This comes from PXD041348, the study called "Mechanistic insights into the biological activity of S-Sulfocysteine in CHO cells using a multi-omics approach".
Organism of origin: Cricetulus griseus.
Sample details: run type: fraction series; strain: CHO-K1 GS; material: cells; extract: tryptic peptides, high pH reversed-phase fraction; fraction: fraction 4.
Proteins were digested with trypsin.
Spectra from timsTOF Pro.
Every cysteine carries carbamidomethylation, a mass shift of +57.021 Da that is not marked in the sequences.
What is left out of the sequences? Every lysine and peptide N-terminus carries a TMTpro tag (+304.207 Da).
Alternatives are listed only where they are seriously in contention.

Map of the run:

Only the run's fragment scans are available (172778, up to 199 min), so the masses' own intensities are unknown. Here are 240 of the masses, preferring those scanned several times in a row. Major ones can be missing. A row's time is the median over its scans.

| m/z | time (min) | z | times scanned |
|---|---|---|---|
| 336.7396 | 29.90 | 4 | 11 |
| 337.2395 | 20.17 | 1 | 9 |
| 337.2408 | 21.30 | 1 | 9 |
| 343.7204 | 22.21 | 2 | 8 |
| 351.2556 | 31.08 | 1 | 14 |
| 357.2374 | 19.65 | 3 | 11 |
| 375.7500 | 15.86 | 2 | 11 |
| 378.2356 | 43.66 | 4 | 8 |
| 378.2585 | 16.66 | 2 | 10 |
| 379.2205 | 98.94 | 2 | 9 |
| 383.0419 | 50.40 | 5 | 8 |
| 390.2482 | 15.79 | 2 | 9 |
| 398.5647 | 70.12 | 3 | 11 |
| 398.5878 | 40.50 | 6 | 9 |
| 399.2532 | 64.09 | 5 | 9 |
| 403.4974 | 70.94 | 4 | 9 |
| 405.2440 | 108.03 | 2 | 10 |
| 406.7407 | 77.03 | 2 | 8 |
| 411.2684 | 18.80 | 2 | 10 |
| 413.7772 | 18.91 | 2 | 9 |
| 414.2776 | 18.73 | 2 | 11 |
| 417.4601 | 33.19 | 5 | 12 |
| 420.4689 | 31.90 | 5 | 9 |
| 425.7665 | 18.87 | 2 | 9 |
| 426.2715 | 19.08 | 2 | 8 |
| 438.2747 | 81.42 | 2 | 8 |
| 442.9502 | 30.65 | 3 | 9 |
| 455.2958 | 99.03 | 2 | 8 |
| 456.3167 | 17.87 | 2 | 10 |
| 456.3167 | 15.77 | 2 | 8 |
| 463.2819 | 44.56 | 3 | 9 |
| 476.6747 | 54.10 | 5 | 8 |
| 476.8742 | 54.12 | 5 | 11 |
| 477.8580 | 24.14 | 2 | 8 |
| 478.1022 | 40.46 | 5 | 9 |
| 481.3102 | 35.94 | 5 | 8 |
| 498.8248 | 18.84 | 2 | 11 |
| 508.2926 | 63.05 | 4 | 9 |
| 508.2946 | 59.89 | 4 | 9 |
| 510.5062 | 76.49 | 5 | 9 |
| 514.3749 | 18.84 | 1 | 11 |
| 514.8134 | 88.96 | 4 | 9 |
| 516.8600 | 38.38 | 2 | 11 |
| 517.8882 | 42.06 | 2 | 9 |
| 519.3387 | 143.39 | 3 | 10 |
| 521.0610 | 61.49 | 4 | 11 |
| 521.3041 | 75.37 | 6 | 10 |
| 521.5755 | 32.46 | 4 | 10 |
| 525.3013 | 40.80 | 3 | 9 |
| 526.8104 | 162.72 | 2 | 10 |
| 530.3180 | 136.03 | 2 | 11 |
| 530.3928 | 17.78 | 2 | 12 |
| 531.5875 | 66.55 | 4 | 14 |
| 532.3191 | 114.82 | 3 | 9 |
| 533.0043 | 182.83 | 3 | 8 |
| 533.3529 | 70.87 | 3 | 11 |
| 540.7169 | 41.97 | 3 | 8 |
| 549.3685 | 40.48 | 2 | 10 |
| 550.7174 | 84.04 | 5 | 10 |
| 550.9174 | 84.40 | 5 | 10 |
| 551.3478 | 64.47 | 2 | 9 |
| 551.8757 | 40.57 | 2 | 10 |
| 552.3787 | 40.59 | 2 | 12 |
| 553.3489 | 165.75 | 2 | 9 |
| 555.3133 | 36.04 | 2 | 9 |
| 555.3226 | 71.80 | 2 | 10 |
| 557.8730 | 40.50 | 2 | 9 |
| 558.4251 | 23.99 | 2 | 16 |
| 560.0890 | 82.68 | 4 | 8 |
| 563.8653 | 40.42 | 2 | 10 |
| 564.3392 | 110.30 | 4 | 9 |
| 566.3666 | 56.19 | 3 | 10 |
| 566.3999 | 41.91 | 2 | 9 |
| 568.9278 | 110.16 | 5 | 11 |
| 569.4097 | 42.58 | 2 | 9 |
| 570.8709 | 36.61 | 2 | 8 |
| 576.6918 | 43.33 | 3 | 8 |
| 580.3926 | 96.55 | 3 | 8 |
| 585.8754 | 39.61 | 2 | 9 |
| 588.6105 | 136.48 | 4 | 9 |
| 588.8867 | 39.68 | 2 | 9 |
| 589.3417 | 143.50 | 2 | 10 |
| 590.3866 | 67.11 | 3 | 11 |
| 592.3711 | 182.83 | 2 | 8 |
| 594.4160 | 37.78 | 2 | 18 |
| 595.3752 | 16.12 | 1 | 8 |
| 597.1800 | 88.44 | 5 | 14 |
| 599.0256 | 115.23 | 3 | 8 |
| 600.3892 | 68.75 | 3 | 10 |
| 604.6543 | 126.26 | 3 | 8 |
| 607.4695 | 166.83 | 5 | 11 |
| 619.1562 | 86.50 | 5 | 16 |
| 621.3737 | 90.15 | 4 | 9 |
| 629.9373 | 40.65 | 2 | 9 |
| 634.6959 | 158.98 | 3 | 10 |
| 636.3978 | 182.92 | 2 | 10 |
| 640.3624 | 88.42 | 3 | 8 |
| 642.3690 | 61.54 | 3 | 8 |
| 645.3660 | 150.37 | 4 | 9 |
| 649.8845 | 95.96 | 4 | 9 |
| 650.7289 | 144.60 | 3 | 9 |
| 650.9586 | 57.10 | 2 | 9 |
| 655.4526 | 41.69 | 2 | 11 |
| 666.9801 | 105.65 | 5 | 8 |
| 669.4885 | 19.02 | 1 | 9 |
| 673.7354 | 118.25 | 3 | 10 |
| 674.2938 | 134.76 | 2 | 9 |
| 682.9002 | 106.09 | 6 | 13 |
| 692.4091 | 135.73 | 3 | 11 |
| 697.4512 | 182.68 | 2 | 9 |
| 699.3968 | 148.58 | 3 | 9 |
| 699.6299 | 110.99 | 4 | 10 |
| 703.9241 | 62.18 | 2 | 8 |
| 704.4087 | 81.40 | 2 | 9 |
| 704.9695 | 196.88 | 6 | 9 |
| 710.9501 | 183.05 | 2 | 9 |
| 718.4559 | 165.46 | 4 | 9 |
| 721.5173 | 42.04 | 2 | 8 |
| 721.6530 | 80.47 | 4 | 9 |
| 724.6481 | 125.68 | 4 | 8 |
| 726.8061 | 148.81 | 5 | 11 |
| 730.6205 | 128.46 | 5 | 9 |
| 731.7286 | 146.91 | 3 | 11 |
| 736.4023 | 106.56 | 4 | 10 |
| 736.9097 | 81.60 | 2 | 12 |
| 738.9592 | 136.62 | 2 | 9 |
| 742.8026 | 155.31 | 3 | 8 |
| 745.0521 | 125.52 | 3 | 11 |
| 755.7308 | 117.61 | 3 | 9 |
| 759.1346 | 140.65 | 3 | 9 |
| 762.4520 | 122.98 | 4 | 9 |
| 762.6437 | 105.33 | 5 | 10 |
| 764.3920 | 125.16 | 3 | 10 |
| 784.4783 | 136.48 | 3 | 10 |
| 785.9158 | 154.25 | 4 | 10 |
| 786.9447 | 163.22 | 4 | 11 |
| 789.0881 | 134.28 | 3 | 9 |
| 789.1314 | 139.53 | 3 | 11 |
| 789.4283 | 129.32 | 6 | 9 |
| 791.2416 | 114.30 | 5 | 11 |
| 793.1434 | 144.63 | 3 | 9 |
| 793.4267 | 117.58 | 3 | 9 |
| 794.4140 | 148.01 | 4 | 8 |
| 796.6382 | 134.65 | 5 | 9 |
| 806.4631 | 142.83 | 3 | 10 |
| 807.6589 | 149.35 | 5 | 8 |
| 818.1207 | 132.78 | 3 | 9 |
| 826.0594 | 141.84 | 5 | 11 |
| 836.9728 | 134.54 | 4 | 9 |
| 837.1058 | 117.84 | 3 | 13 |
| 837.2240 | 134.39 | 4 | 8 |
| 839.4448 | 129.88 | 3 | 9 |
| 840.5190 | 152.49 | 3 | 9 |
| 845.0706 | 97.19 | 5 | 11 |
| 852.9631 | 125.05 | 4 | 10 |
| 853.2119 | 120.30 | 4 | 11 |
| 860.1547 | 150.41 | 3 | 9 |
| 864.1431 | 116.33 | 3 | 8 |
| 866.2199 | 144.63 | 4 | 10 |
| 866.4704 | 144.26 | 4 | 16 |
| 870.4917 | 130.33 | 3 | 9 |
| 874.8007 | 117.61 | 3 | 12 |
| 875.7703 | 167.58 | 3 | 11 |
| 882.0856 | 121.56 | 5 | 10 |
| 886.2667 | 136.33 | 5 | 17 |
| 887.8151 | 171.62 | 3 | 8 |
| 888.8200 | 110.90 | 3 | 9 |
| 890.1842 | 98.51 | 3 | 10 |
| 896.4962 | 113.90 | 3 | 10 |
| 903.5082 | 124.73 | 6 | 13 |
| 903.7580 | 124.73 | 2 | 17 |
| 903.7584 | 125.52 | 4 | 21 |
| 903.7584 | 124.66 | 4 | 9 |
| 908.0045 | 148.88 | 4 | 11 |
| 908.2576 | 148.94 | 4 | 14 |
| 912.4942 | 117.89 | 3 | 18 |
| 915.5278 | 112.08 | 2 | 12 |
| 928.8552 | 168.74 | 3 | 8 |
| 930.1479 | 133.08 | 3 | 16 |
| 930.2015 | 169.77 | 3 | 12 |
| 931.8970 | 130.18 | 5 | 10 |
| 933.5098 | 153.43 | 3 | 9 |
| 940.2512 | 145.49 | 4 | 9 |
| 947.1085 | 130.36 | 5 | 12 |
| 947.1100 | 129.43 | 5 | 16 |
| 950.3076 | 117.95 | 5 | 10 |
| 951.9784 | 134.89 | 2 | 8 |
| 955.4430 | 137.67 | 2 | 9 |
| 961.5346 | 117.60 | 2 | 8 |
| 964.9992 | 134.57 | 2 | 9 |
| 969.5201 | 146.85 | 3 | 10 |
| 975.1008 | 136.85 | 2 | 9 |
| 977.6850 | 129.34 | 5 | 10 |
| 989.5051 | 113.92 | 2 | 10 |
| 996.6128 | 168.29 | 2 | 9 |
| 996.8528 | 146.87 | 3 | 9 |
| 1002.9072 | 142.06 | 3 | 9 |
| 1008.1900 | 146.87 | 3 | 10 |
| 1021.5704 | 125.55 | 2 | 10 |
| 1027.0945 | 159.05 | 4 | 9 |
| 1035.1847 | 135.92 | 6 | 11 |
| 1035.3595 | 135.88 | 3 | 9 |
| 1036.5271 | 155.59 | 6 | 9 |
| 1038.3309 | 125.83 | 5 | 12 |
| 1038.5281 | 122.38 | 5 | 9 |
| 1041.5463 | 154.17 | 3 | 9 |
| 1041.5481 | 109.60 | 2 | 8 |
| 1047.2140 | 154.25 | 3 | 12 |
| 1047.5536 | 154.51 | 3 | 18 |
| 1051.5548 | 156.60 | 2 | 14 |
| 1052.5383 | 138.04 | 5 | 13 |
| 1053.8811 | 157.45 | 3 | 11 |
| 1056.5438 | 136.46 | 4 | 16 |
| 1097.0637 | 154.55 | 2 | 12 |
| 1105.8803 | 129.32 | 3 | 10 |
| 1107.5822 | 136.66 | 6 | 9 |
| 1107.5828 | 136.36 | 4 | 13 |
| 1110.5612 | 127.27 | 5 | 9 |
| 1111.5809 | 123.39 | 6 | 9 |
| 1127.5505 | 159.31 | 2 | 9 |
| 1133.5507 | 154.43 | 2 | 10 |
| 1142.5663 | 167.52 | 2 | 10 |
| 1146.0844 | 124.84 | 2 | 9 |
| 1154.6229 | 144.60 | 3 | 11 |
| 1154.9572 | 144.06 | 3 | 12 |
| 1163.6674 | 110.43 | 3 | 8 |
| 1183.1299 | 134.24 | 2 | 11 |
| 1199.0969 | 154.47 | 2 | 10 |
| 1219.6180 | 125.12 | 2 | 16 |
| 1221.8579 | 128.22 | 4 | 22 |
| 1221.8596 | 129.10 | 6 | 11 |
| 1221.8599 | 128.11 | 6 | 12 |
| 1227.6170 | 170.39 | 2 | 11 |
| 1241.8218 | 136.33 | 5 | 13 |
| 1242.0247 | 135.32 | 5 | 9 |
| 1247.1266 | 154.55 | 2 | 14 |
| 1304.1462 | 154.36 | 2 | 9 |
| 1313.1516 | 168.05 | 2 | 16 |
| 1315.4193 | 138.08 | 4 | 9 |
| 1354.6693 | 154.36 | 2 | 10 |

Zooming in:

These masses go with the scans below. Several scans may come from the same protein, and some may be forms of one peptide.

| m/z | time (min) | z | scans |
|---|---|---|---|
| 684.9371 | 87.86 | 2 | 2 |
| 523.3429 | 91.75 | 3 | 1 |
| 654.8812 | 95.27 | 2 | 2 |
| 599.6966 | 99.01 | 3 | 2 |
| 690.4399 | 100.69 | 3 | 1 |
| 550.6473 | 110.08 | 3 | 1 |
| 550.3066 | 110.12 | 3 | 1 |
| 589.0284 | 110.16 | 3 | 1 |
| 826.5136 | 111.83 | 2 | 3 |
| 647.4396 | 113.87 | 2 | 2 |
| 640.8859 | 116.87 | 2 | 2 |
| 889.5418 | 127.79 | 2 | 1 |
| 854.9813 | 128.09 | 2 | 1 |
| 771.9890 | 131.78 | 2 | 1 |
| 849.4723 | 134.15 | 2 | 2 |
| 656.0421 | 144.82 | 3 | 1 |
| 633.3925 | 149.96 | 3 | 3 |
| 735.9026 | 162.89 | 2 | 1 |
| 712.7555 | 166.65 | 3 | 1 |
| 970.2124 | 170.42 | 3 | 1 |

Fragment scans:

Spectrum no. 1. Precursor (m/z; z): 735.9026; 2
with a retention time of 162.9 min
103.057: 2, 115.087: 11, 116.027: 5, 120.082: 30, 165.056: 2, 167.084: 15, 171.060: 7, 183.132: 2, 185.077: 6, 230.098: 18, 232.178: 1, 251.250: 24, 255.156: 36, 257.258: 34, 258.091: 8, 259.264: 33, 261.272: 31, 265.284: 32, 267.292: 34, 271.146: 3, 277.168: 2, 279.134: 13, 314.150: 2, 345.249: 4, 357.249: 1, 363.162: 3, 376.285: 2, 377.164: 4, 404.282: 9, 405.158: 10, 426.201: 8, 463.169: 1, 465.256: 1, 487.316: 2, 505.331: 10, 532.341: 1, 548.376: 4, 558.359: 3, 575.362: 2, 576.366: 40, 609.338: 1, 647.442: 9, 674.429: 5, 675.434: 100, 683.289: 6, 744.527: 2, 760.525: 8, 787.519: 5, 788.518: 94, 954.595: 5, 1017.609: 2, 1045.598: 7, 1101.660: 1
Identified fragments:
279.134,y2 +PY
426.201,y3 +F
683.289,y5 +PC
404.282,b1 +V
505.331,b2 +T
576.366,b3 +A
675.434,b4 +V
788.518,b5 +I
1045.598,b7 +PC
487.316,b2-H2O
558.359,b3-H2O
376.285,a1
548.376,a3
647.442,a4
760.525,a5
1017.609,a7
258.091,internal PC
405.158,internal PCF
120.082,imm F
Candidate sequences:
  VTAVIPCFPY 99%
Protein: Ribose-phosphate pyrophosphokinase 1 (Prps1, A0A3L7H1I9)

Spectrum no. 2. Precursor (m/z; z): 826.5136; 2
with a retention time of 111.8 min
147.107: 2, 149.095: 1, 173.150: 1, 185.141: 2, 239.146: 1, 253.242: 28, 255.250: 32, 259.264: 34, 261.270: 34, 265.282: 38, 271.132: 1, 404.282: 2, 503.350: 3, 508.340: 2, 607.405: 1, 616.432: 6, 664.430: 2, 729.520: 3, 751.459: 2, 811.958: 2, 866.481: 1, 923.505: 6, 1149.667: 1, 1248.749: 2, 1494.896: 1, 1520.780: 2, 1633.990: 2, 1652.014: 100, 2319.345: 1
Identified fragments:
508.340,y2 +GK
607.405,y3 +V
664.430,y4 +G
751.459,y5 +S
866.481,y6 +D
923.505,y7 +G
1149.667,y9 +LI
1248.749,y10 +V
404.282,b1 +V
503.350,b2 +V
616.432,b3 +L
729.520,b4 +I
1652.014,parent
Candidate sequences:
  VVLIGDSGVGK 90%
Protein: E3 ubiquitin-protein ligase MARCHF2 (H671_5g13701, A0A061I041)

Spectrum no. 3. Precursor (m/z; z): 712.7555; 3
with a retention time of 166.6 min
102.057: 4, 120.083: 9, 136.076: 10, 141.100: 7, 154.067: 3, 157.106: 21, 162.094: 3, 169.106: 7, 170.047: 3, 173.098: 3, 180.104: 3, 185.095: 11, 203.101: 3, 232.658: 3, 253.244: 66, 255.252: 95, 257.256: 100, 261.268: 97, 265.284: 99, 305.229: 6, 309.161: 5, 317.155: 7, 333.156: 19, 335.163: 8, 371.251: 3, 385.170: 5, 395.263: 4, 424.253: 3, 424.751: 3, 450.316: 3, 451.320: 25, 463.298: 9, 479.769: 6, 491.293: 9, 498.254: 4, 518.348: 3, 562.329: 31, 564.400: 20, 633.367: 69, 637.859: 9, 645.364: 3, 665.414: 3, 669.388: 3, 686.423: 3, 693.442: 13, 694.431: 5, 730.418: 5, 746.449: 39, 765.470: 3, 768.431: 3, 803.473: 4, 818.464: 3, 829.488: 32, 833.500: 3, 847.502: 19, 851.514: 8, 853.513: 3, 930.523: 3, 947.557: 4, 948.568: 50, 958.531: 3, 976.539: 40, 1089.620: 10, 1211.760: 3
Identified fragments:
451.320,y1 +K
564.400,y2 +L
693.442,y3 +E
851.514,y5 +SA
948.568,y6 +P
491.293,b1 +W
562.329,b2 +A
633.367,b3 +A
746.449,b4 +L
847.502,b5 +T
976.539,b6 +E
1089.620,b7 +L
833.500,y5-H2O
829.488,b5-H2O
958.531,b6-H2O
463.298,a1
385.170,internal PSAE
498.254,internal PSAEL
Candidate sequences:
  WAALTELVPSAELK 99%
Protein: TBC1 domain family member 2A (Tbc1d2, A0A9J7FKJ3)

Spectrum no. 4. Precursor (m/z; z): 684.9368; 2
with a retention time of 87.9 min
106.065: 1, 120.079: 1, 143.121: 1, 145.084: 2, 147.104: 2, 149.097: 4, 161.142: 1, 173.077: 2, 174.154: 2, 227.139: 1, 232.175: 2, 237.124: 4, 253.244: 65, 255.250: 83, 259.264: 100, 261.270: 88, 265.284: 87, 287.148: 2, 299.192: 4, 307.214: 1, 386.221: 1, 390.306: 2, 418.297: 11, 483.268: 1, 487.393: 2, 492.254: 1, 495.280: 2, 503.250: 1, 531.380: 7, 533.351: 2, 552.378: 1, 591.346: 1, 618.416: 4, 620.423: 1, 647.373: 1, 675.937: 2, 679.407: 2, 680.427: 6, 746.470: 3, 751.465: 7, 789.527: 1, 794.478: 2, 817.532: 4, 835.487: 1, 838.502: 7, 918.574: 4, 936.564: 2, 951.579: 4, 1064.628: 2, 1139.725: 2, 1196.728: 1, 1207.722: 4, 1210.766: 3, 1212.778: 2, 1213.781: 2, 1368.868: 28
Identified fragments:
552.378,y2 +TK
680.427,y4 +GA
751.465,y5 +A
838.502,y6 +S
951.579,y7 +L
418.297,b1 +L
531.380,b2 +L
618.416,b3 +S
746.470,b5 +AG
918.574,b7 +AT
390.306,a1
675.937,parent-H2O²⁺
1368.868,parent
Candidate sequences:
  LLSAGATK 90%
Protein: a variant or close relative of Ribose-phosphate pyrophosphokinase 1 (Prps1, A0A3L7H1I9)

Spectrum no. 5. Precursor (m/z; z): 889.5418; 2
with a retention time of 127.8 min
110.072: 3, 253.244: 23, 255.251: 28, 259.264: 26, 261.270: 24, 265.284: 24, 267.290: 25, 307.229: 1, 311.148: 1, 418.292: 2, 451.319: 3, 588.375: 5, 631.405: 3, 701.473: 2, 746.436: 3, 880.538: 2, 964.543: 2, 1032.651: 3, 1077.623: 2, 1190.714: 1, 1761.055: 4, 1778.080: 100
Identified fragments:
451.319,y1 +K
588.375,y2 +H
701.473,y3 +I
1032.651,y6 +FAL
418.292,b1 +L
631.405,b3 +NV
746.436,b4 +D
964.543,b6 +FA
1077.623,b7 +L
1190.714,b8 +I
880.538,parent-H2O²⁺
1778.080,parent
110.072,imm H
Candidate sequences:
  LNVDFALIHK 90%
Protein: Ribose-phosphate pyrophosphokinase 1 (Prps1, A0A3L7H1I9)

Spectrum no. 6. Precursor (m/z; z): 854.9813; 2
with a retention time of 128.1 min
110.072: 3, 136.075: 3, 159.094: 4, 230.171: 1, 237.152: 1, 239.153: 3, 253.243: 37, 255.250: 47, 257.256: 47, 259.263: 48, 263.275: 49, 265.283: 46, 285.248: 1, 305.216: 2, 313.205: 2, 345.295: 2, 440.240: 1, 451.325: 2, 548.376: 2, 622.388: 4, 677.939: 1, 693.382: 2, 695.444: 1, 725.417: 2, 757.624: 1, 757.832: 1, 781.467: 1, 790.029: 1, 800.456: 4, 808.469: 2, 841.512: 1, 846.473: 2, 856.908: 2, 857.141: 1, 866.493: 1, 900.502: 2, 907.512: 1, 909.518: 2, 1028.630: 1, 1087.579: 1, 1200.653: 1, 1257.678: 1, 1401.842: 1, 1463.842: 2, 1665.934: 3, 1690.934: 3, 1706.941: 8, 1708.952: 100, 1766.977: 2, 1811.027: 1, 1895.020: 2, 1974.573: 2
Identified fragments:
451.325,y1 +K
800.456,y4 +GEY
1087.579,y6 +WT
1200.653,y7 +I
1257.678,y8 +G
622.388,b3 +FGI
808.469,b4 +W
909.518,b5 +T
725.417,y3-H2O
846.473,parent-NH3²⁺
1708.952,parent
136.075,imm Y
159.094,imm W
305.216,whole tag
Candidate sequences:
  FGIWTGEYK 90%
Protein: LOW QUALITY PROTEIN: zinc finger CCHC domain-containing protein 3 (LOC100765833, A0A9J7FK84)

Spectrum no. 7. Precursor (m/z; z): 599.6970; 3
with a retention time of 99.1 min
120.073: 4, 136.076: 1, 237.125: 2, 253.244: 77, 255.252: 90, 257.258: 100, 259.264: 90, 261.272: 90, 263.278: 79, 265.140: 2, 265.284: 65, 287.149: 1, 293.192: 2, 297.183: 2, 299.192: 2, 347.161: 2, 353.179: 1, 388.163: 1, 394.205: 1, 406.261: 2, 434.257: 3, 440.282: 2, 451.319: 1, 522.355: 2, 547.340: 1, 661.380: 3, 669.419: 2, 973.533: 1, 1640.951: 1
Identified fragments:
451.319,y1 +K
522.355,y2 +A
669.419,y3 +F
406.261,b1 +T
Candidate sequences:
  TLPVDQAVFAK 90%
Protein: Receptor-type tyrosine-protein phosphatase delta (I79_009530, G3HG11)

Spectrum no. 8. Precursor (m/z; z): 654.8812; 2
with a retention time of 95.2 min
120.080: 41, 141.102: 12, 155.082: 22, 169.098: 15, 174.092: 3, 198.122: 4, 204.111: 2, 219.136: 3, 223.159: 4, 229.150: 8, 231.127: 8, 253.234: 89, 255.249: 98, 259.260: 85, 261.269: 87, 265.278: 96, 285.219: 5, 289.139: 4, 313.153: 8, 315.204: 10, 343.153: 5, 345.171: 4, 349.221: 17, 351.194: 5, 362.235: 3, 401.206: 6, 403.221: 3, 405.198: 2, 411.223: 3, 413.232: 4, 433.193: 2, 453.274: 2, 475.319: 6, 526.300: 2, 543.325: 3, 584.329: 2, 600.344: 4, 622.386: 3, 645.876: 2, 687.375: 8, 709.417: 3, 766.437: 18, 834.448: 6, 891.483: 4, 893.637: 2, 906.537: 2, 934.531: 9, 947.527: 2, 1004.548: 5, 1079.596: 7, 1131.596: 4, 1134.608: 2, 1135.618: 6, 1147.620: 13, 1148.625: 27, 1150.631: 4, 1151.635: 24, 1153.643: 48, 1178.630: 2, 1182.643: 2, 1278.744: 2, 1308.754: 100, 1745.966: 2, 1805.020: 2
Identified fragments:
543.325,y5
600.344,y6 +G
687.375,y7 +S
834.448,y8 +F
947.527,y9 +I
362.235,b1 +G
475.319,b2 +I
622.386,b3 +F
709.417,b4 +S
766.437,b5 +G
934.531,b7 +PA
526.300,y5-NH3
906.537,a7
645.876,parent-H2O²⁺
1308.754,parent
120.080,imm F
Candidate sequences:
  GIFSGPAISR 90%
Protein: Ribose-phosphate pyrophosphokinase 1 (Prps1, A0A3L7H1I9)

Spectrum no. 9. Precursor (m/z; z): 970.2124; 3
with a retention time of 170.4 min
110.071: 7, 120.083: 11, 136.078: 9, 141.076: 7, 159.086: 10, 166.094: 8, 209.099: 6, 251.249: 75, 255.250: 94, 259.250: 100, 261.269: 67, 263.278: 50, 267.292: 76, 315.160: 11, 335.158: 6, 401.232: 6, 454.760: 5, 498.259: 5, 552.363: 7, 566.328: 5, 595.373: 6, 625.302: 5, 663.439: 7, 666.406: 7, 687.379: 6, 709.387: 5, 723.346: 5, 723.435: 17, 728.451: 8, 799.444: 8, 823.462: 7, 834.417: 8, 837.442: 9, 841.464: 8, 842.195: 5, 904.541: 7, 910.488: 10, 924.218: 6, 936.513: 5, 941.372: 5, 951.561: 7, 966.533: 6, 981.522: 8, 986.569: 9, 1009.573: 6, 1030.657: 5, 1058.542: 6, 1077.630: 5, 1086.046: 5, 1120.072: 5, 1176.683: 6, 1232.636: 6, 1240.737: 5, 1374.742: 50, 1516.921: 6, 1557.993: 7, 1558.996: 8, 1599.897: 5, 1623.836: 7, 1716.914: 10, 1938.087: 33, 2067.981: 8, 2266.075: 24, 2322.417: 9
Identified fragments:
595.373,y3 +SGK
823.462,y5 +NN
910.488,y6 +S
981.522,y7 +A
904.541,b6
1374.742,b10
Candidate sequences:
  GSLTIQQVNELLDLVASNNSGK 45%
  GSLTLQQVNELLDLVASNNSGK 45%
Protein: DNA ligase 4 (LIG4, G3GTP0)

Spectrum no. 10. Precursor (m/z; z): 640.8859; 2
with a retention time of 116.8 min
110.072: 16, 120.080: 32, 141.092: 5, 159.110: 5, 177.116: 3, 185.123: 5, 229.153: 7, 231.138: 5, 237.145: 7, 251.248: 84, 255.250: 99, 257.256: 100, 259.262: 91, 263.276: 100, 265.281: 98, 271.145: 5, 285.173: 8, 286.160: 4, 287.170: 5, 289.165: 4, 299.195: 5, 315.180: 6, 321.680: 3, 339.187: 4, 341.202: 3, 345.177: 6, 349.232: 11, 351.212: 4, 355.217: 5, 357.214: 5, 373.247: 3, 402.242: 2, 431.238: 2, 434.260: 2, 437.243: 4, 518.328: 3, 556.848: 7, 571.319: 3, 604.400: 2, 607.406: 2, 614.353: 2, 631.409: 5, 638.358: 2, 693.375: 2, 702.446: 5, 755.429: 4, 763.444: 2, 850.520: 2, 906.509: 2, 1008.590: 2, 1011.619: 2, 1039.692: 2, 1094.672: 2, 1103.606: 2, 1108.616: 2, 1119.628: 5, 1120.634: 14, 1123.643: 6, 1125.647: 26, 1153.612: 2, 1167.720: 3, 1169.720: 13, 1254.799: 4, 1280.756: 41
Identified fragments:
763.444,y7
518.328,b3 +AAA
631.409,b4 +L
702.446,b5 +A
1280.756,parent
120.080,imm F
Candidate sequences:
  AAALAFLGSR 90%
Protein: U5 small nuclear ribonucleoprotein TSSC4 (Tssc4, A0A9J7FSW6)

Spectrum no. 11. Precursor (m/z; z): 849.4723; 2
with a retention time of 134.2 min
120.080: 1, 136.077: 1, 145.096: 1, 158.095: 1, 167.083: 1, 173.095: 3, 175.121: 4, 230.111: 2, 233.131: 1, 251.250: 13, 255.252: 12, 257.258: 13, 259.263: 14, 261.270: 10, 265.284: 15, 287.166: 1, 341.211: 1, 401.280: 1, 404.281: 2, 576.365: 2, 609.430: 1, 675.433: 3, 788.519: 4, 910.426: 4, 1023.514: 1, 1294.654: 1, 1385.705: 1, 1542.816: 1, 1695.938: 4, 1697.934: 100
Relative to scan 1, the neutral mass is about 227.14 Da heavier. Recurring here: scan 1's b1, b3, b4 and b5. Moved by the same mass: scan 1's y5 to 910.426 (y7 here).
Identified fragments:
175.121,y1 +R
910.426,y7
1023.514,y8 +I
1294.654,y11 +TAV
404.281,b1 +V
576.365,b3 +TA
675.433,b4 +V
788.519,b5 +I
158.095,y1-NH3
1697.934,parent
120.080,imm F
136.077,imm Y
Candidate sequences:
  VTAVIPCFPYAR 90%
Protein: Ribose-phosphate pyrophosphokinase 1 (Prps1, A0A3L7H1I9)

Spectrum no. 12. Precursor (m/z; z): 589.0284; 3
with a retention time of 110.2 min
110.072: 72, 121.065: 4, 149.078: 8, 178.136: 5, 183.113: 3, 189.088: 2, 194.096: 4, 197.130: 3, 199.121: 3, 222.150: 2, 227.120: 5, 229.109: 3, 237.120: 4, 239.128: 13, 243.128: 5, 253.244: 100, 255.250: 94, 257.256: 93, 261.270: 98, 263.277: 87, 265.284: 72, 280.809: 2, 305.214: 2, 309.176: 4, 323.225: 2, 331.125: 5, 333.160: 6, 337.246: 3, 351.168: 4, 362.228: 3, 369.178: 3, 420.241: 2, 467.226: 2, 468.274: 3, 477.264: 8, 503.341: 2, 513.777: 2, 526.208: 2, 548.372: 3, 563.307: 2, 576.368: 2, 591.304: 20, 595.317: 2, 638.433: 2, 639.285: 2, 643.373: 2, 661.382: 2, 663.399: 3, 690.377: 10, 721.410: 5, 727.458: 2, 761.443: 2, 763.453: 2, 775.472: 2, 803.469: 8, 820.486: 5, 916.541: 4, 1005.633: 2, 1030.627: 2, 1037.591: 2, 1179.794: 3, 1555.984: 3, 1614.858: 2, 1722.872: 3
Identified fragments: -
Candidate sequences: no peptide assigned

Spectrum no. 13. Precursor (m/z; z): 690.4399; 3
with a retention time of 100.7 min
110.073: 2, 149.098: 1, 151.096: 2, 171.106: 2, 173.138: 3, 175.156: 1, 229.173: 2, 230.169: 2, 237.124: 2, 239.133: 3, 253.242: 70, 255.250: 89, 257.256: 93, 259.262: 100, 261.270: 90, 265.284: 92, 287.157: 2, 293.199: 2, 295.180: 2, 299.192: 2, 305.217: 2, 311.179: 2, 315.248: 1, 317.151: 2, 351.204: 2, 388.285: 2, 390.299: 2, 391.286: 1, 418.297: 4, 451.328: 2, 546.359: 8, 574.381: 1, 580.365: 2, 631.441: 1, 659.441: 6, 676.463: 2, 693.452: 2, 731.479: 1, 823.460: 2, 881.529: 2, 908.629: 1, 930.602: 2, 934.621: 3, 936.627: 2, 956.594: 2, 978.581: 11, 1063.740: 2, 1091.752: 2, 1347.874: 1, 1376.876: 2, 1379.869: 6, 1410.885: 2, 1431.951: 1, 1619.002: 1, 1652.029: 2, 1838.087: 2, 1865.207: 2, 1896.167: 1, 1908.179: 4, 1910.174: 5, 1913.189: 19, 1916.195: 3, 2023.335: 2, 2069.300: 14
Identified fragments:
451.328,y1 +K
580.365,y2 +E
693.452,y3 +I
881.529,y5 +TS
978.581,y6 +P
1410.885,y7 +K
1652.029,y9 +QL
418.297,b1 +I
546.359,b2 +Q
659.441,b3 +L
1091.752,b4 +K
1376.876,b7 +PTS
1619.002,b9 +IE
390.299,a1
631.441,a3
305.217,whole tag
Candidate sequences:
  IQLKPTSIEK 90%
Protein: Mannose-1-phosphate guanylyltransferase catalytic subunit beta (Gmppb, A0A8C2QP26)

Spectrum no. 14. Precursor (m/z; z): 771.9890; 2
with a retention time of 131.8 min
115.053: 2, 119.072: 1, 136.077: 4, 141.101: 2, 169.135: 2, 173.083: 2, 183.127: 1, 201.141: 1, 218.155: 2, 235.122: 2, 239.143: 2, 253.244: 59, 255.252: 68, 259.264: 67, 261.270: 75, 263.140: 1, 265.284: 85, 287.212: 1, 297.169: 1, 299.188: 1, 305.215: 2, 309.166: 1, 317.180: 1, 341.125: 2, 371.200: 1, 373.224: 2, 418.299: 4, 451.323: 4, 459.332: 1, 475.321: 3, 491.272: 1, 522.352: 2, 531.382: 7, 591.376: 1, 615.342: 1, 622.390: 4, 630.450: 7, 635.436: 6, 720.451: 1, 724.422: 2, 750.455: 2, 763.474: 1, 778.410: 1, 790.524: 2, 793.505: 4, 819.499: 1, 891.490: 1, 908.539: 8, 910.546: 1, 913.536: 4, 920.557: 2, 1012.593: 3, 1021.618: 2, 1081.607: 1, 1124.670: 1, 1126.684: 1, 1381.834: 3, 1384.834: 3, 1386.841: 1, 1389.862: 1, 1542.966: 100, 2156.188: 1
Identified fragments:
451.323,y1 +K
522.352,y2 +A
635.436,y3 +I
750.455,y4 +D
913.536,y5 +Y
1012.593,y6 +V
418.299,b1 +L
531.382,b2 +L
630.450,b3 +V
793.505,b4 +Y
908.539,b5 +D
1021.618,b6 +I
763.474,parent-NH3²⁺
1542.966,parent
136.077,imm Y
305.215,whole tag
Candidate sequences:
  LLVYDIAK 90%
Protein: E3 ubiquitin-protein ligase MARCHF2 (H671_5g13701, A0A061I041)

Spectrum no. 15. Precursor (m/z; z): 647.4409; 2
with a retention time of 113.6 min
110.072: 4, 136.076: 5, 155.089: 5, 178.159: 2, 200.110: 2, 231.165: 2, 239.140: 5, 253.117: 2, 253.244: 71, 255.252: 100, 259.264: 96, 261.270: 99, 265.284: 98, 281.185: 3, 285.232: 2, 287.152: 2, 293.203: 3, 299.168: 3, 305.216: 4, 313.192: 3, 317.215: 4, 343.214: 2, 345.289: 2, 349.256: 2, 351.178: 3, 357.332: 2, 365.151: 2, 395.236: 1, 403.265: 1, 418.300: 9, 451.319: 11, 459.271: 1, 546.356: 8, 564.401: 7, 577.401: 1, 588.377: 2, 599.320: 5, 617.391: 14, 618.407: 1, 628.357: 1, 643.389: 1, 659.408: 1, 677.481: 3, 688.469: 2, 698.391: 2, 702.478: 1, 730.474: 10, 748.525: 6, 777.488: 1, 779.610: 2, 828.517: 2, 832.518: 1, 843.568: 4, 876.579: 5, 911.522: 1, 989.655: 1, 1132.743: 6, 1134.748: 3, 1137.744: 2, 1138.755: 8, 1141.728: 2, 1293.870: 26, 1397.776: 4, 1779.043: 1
Identified fragments: -
Candidate sequences: none found

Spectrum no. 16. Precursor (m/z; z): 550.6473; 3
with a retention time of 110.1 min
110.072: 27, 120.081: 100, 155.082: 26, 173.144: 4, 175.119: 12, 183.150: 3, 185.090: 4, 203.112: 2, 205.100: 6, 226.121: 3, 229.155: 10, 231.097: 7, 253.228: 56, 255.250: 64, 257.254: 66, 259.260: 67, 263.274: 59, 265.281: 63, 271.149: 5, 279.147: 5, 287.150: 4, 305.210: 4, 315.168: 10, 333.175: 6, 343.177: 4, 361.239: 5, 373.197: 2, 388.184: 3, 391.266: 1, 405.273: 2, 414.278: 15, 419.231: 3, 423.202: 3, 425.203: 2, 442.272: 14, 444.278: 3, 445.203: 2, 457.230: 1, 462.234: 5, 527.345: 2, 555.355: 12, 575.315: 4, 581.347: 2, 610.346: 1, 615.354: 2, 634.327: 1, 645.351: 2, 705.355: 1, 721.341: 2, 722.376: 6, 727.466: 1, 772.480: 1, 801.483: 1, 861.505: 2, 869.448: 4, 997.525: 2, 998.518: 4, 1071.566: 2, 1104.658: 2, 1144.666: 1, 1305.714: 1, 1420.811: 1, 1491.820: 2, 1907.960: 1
Identified fragments:
175.119,y1 +R
203.112,y3²⁺ +TE
462.234,y4 +G
575.315,y5 +L
722.376,y6 +F
869.448,y7 +F
997.525,y9 +GA
333.175,y9³⁺
442.272,b1 +H
555.355,b2 +L
388.184,y3-NH3
445.203,y4-NH3
705.355,y6-NH3
414.278,a1
226.121,internal PGA
419.231,internal FLGT
423.202,internal GAFF
110.072,imm H
120.081,imm F
Candidate sequences:
  HLPGAFFLGTER isolated at M+1 90%
Protein: LOW QUALITY PROTEIN: zinc finger CCHC domain-containing protein 3 (LOC100765833, A0A9J7FK84)

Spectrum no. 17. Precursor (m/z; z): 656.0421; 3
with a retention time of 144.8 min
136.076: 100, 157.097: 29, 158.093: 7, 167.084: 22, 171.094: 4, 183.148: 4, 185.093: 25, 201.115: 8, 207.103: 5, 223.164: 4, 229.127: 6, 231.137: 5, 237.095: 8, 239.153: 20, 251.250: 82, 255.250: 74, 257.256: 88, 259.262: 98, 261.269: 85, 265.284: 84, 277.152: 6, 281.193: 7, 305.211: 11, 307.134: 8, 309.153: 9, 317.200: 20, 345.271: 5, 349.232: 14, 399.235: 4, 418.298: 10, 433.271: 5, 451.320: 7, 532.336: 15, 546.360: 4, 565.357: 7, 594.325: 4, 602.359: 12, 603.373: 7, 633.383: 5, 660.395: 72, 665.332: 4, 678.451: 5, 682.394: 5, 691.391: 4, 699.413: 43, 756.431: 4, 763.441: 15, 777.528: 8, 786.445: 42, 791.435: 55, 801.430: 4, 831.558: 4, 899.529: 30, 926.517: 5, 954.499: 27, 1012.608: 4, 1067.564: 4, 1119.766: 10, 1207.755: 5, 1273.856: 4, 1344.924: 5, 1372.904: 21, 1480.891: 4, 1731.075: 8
Identified fragments:
602.359,y5
699.413,y6 +P
786.445,y7 +S
899.529,y8 +L
1012.608,y9 +I
418.298,b1 +I
532.336,b2 +N
603.373,b3 +A
660.395,b4 +G
791.435,b5 +M
954.499,b6 +Y
158.093,y1-NH3
399.235,y3-NH3
682.394,y6-NH3
763.441,a5
136.076,imm Y
305.211,whole tag
Candidate sequences:
  INAGMYILSPSVLQR 99%
Protein: Mannose-1-phosphate guanylyltransferase catalytic subunit beta (Gmppb, A0A8C2QP26)

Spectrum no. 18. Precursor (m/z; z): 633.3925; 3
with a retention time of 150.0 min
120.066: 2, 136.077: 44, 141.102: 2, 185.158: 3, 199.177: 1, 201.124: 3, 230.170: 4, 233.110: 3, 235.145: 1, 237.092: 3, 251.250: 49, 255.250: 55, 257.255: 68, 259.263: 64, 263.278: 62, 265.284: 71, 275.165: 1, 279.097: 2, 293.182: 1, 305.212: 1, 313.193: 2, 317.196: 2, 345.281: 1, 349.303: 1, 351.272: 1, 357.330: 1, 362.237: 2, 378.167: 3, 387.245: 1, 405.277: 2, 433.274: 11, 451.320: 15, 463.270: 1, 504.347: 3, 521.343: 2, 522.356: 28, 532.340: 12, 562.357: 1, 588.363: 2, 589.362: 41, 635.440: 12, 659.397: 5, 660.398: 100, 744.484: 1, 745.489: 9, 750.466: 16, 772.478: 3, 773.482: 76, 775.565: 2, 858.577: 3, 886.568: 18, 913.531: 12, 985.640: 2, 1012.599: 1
Compared with scan 14, this peptide measures about 355.19 Da heavier. Recurring here: scan 14's y1, y2, y3, y4, y5 and y6. Moved by the same mass: scan 14's b1 to 773.482 (b6 here), b2 to 886.568 (b7 here), b3 to 985.640 (b8 here).
Identified fragments:
451.320,y1 +K
522.356,y2 +A
635.440,y3 +I
750.466,y4 +D
913.531,y5 +Y
1012.599,y6 +V
362.237,b1 +G
433.274,b2 +A
532.340,b3 +V
589.362,b4 +G
660.398,b5 +A
773.482,b6 +L
886.568,b7 +L
985.640,b8 +V
405.277,a2
504.347,a3
745.489,a6
858.577,a7
279.097,internal YD
378.167,internal VYD
136.077,imm Y
305.212,whole tag
Candidate sequences:
  GAVGALLVYDIAK 99%
Protein: E3 ubiquitin-protein ligase MARCHF2 (H671_5g13701, A0A061I041)

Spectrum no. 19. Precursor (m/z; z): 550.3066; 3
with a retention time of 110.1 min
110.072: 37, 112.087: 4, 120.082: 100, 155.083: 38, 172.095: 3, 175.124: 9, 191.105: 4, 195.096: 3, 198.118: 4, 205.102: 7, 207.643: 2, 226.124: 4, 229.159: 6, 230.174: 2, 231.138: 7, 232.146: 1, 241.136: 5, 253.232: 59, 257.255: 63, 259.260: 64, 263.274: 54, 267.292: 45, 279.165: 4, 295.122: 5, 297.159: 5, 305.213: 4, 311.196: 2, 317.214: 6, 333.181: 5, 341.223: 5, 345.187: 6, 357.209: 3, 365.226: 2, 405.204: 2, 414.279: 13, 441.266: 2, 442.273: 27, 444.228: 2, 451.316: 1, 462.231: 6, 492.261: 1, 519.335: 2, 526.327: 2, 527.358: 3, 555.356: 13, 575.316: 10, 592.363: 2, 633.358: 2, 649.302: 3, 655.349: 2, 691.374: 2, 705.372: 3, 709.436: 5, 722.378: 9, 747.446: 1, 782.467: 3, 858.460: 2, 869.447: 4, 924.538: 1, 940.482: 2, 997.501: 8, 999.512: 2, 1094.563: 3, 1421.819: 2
Identified fragments:
405.204,y3 +TER
462.231,y4 +G
575.316,y5 +L
722.378,y6 +F
869.447,y7 +F
940.482,y8 +A
997.501,y9 +G
1094.563,y10 +P
442.273,b1 +H
555.356,b2 +L
709.436,b4 +PG
444.228,y4-H2O
414.279,a1
527.358,a2
110.072,imm H
112.087,imm R-NH3
120.082,imm F
305.213,whole tag
Candidate sequences:
  HLPGAFFLGTER 99%
Protein: LOW QUALITY PROTEIN: zinc finger CCHC domain-containing protein 3 (LOC100765833, A0A9J7FK84)

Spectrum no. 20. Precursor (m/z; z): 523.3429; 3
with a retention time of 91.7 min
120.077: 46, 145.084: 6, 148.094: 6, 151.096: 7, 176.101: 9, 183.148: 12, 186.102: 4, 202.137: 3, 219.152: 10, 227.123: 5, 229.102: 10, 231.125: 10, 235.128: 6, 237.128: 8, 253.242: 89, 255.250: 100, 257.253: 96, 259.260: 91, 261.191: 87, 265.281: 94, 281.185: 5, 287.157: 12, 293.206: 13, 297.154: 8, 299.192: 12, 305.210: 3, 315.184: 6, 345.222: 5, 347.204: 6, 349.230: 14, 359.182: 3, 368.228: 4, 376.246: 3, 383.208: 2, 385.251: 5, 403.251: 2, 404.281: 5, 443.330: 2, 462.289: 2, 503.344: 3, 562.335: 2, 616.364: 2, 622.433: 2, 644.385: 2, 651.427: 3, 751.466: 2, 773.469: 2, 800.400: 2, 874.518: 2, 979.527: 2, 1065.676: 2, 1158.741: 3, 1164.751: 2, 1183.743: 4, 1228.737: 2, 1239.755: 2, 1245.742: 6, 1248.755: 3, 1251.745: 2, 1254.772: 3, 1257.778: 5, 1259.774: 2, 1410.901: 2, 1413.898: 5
Identified fragments:
385.251,y3 +PIR
1065.676,y6 +FTK
1164.751,y7 +V
404.281,b1 +V
503.344,b2 +V
751.466,b4 +FT
368.228,y3-NH3
622.433,a3
Candidate sequences:
  VVFTKPIR 90%
Protein: U5 small nuclear ribonucleoprotein TSSC4 (Tssc4, A0A9J7FSW6)

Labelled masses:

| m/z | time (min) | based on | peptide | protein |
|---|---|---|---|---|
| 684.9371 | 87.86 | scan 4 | LLSAGATK | a variant or close relative of Prps1 |
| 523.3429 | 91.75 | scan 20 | VVFTKPIR | Tssc4 |
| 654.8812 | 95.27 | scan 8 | GIFSGPAISR | Prps1 |
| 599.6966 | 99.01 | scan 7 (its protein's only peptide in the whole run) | TLPVDQAVFAK | Receptor-type tyrosine-protein phosphatase delta (G3HG11) (rests on one peptide) |
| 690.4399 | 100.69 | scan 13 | IQLKPTSIEK | Gmppb |
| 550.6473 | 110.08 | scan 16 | HLPGAFFLGTER isolated at M+1 | LOW QUALITY PROTEIN: zinc finger CCHC domain-containing protein 3 (A0A9J7FK84) |
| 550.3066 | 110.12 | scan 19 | HLPGAFFLGTER | LOW QUALITY PROTEIN: zinc finger CCHC domain-containing protein 3 (A0A9J7FK84) |
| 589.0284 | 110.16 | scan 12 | unknown | - |
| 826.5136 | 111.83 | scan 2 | VVLIGDSGVGK | E3 ubiquitin-protein ligase MARCHF2 (A0A061I041) |
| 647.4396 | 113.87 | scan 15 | unknown | - |
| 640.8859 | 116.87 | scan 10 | AAALAFLGSR | Tssc4 |
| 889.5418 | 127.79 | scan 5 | LNVDFALIHK | Prps1 |
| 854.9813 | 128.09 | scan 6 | FGIWTGEYK | LOW QUALITY PROTEIN: zinc finger CCHC domain-containing protein 3 (A0A9J7FK84) |
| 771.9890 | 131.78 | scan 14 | LLVYDIAK | E3 ubiquitin-protein ligase MARCHF2 (A0A061I041) |
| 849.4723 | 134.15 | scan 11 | VTAVIPCFPYAR | Prps1 |
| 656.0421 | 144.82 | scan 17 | INAGMYILSPSVLQR | Gmppb |
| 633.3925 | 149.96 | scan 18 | GAVGALLVYDIAK | E3 ubiquitin-protein ligase MARCHF2 (A0A061I041) |
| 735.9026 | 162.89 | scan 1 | VTAVIPCFPY | Prps1 |
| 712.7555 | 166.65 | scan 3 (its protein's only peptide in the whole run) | WAALTELVPSAELK | Tbc1d2 (rests on one peptide) |
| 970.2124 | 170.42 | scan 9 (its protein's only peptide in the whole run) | GSLTIQQVNELLDLVASNNSGK (I or L uncertain) | LIG4 (rests on one peptide) |

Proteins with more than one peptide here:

- Scans 1, 4, 5, 8 and 11: 5 peptides of Ribose-phosphate pyrophosphokinase 1 (Prps1, A0A3L7H1I9) or of its close relatives.
- Scans 2, 14 and 18: 3 peptides of E3 ubiquitin-protein ligase MARCHF2 (H671_5g13701, A0A061I041). These scans cover residues 14-24 and 83-95 of its 481 residues.
- Scans 6, 16 and 19: 2 peptides of LOW QUALITY PROTEIN: zinc finger CCHC domain-containing protein 3 (LOC100765833, A0A9J7FK84). These scans cover residues 369-377 and 391-402 of its 482 residues.
- Scans 10 and 20: 2 peptides of U5 small nuclear ribonucleoprotein TSSC4 (Tssc4, A0A9J7FSW6). These scans cover residues 177-186 and 210-217 of its 317 residues.
- Scans 13 and 17: 2 peptides of Mannose-1-phosphate guanylyltransferase catalytic subunit beta (Gmppb, A0A8C2QP26). These scans cover residues 171-195 of its 360 residues.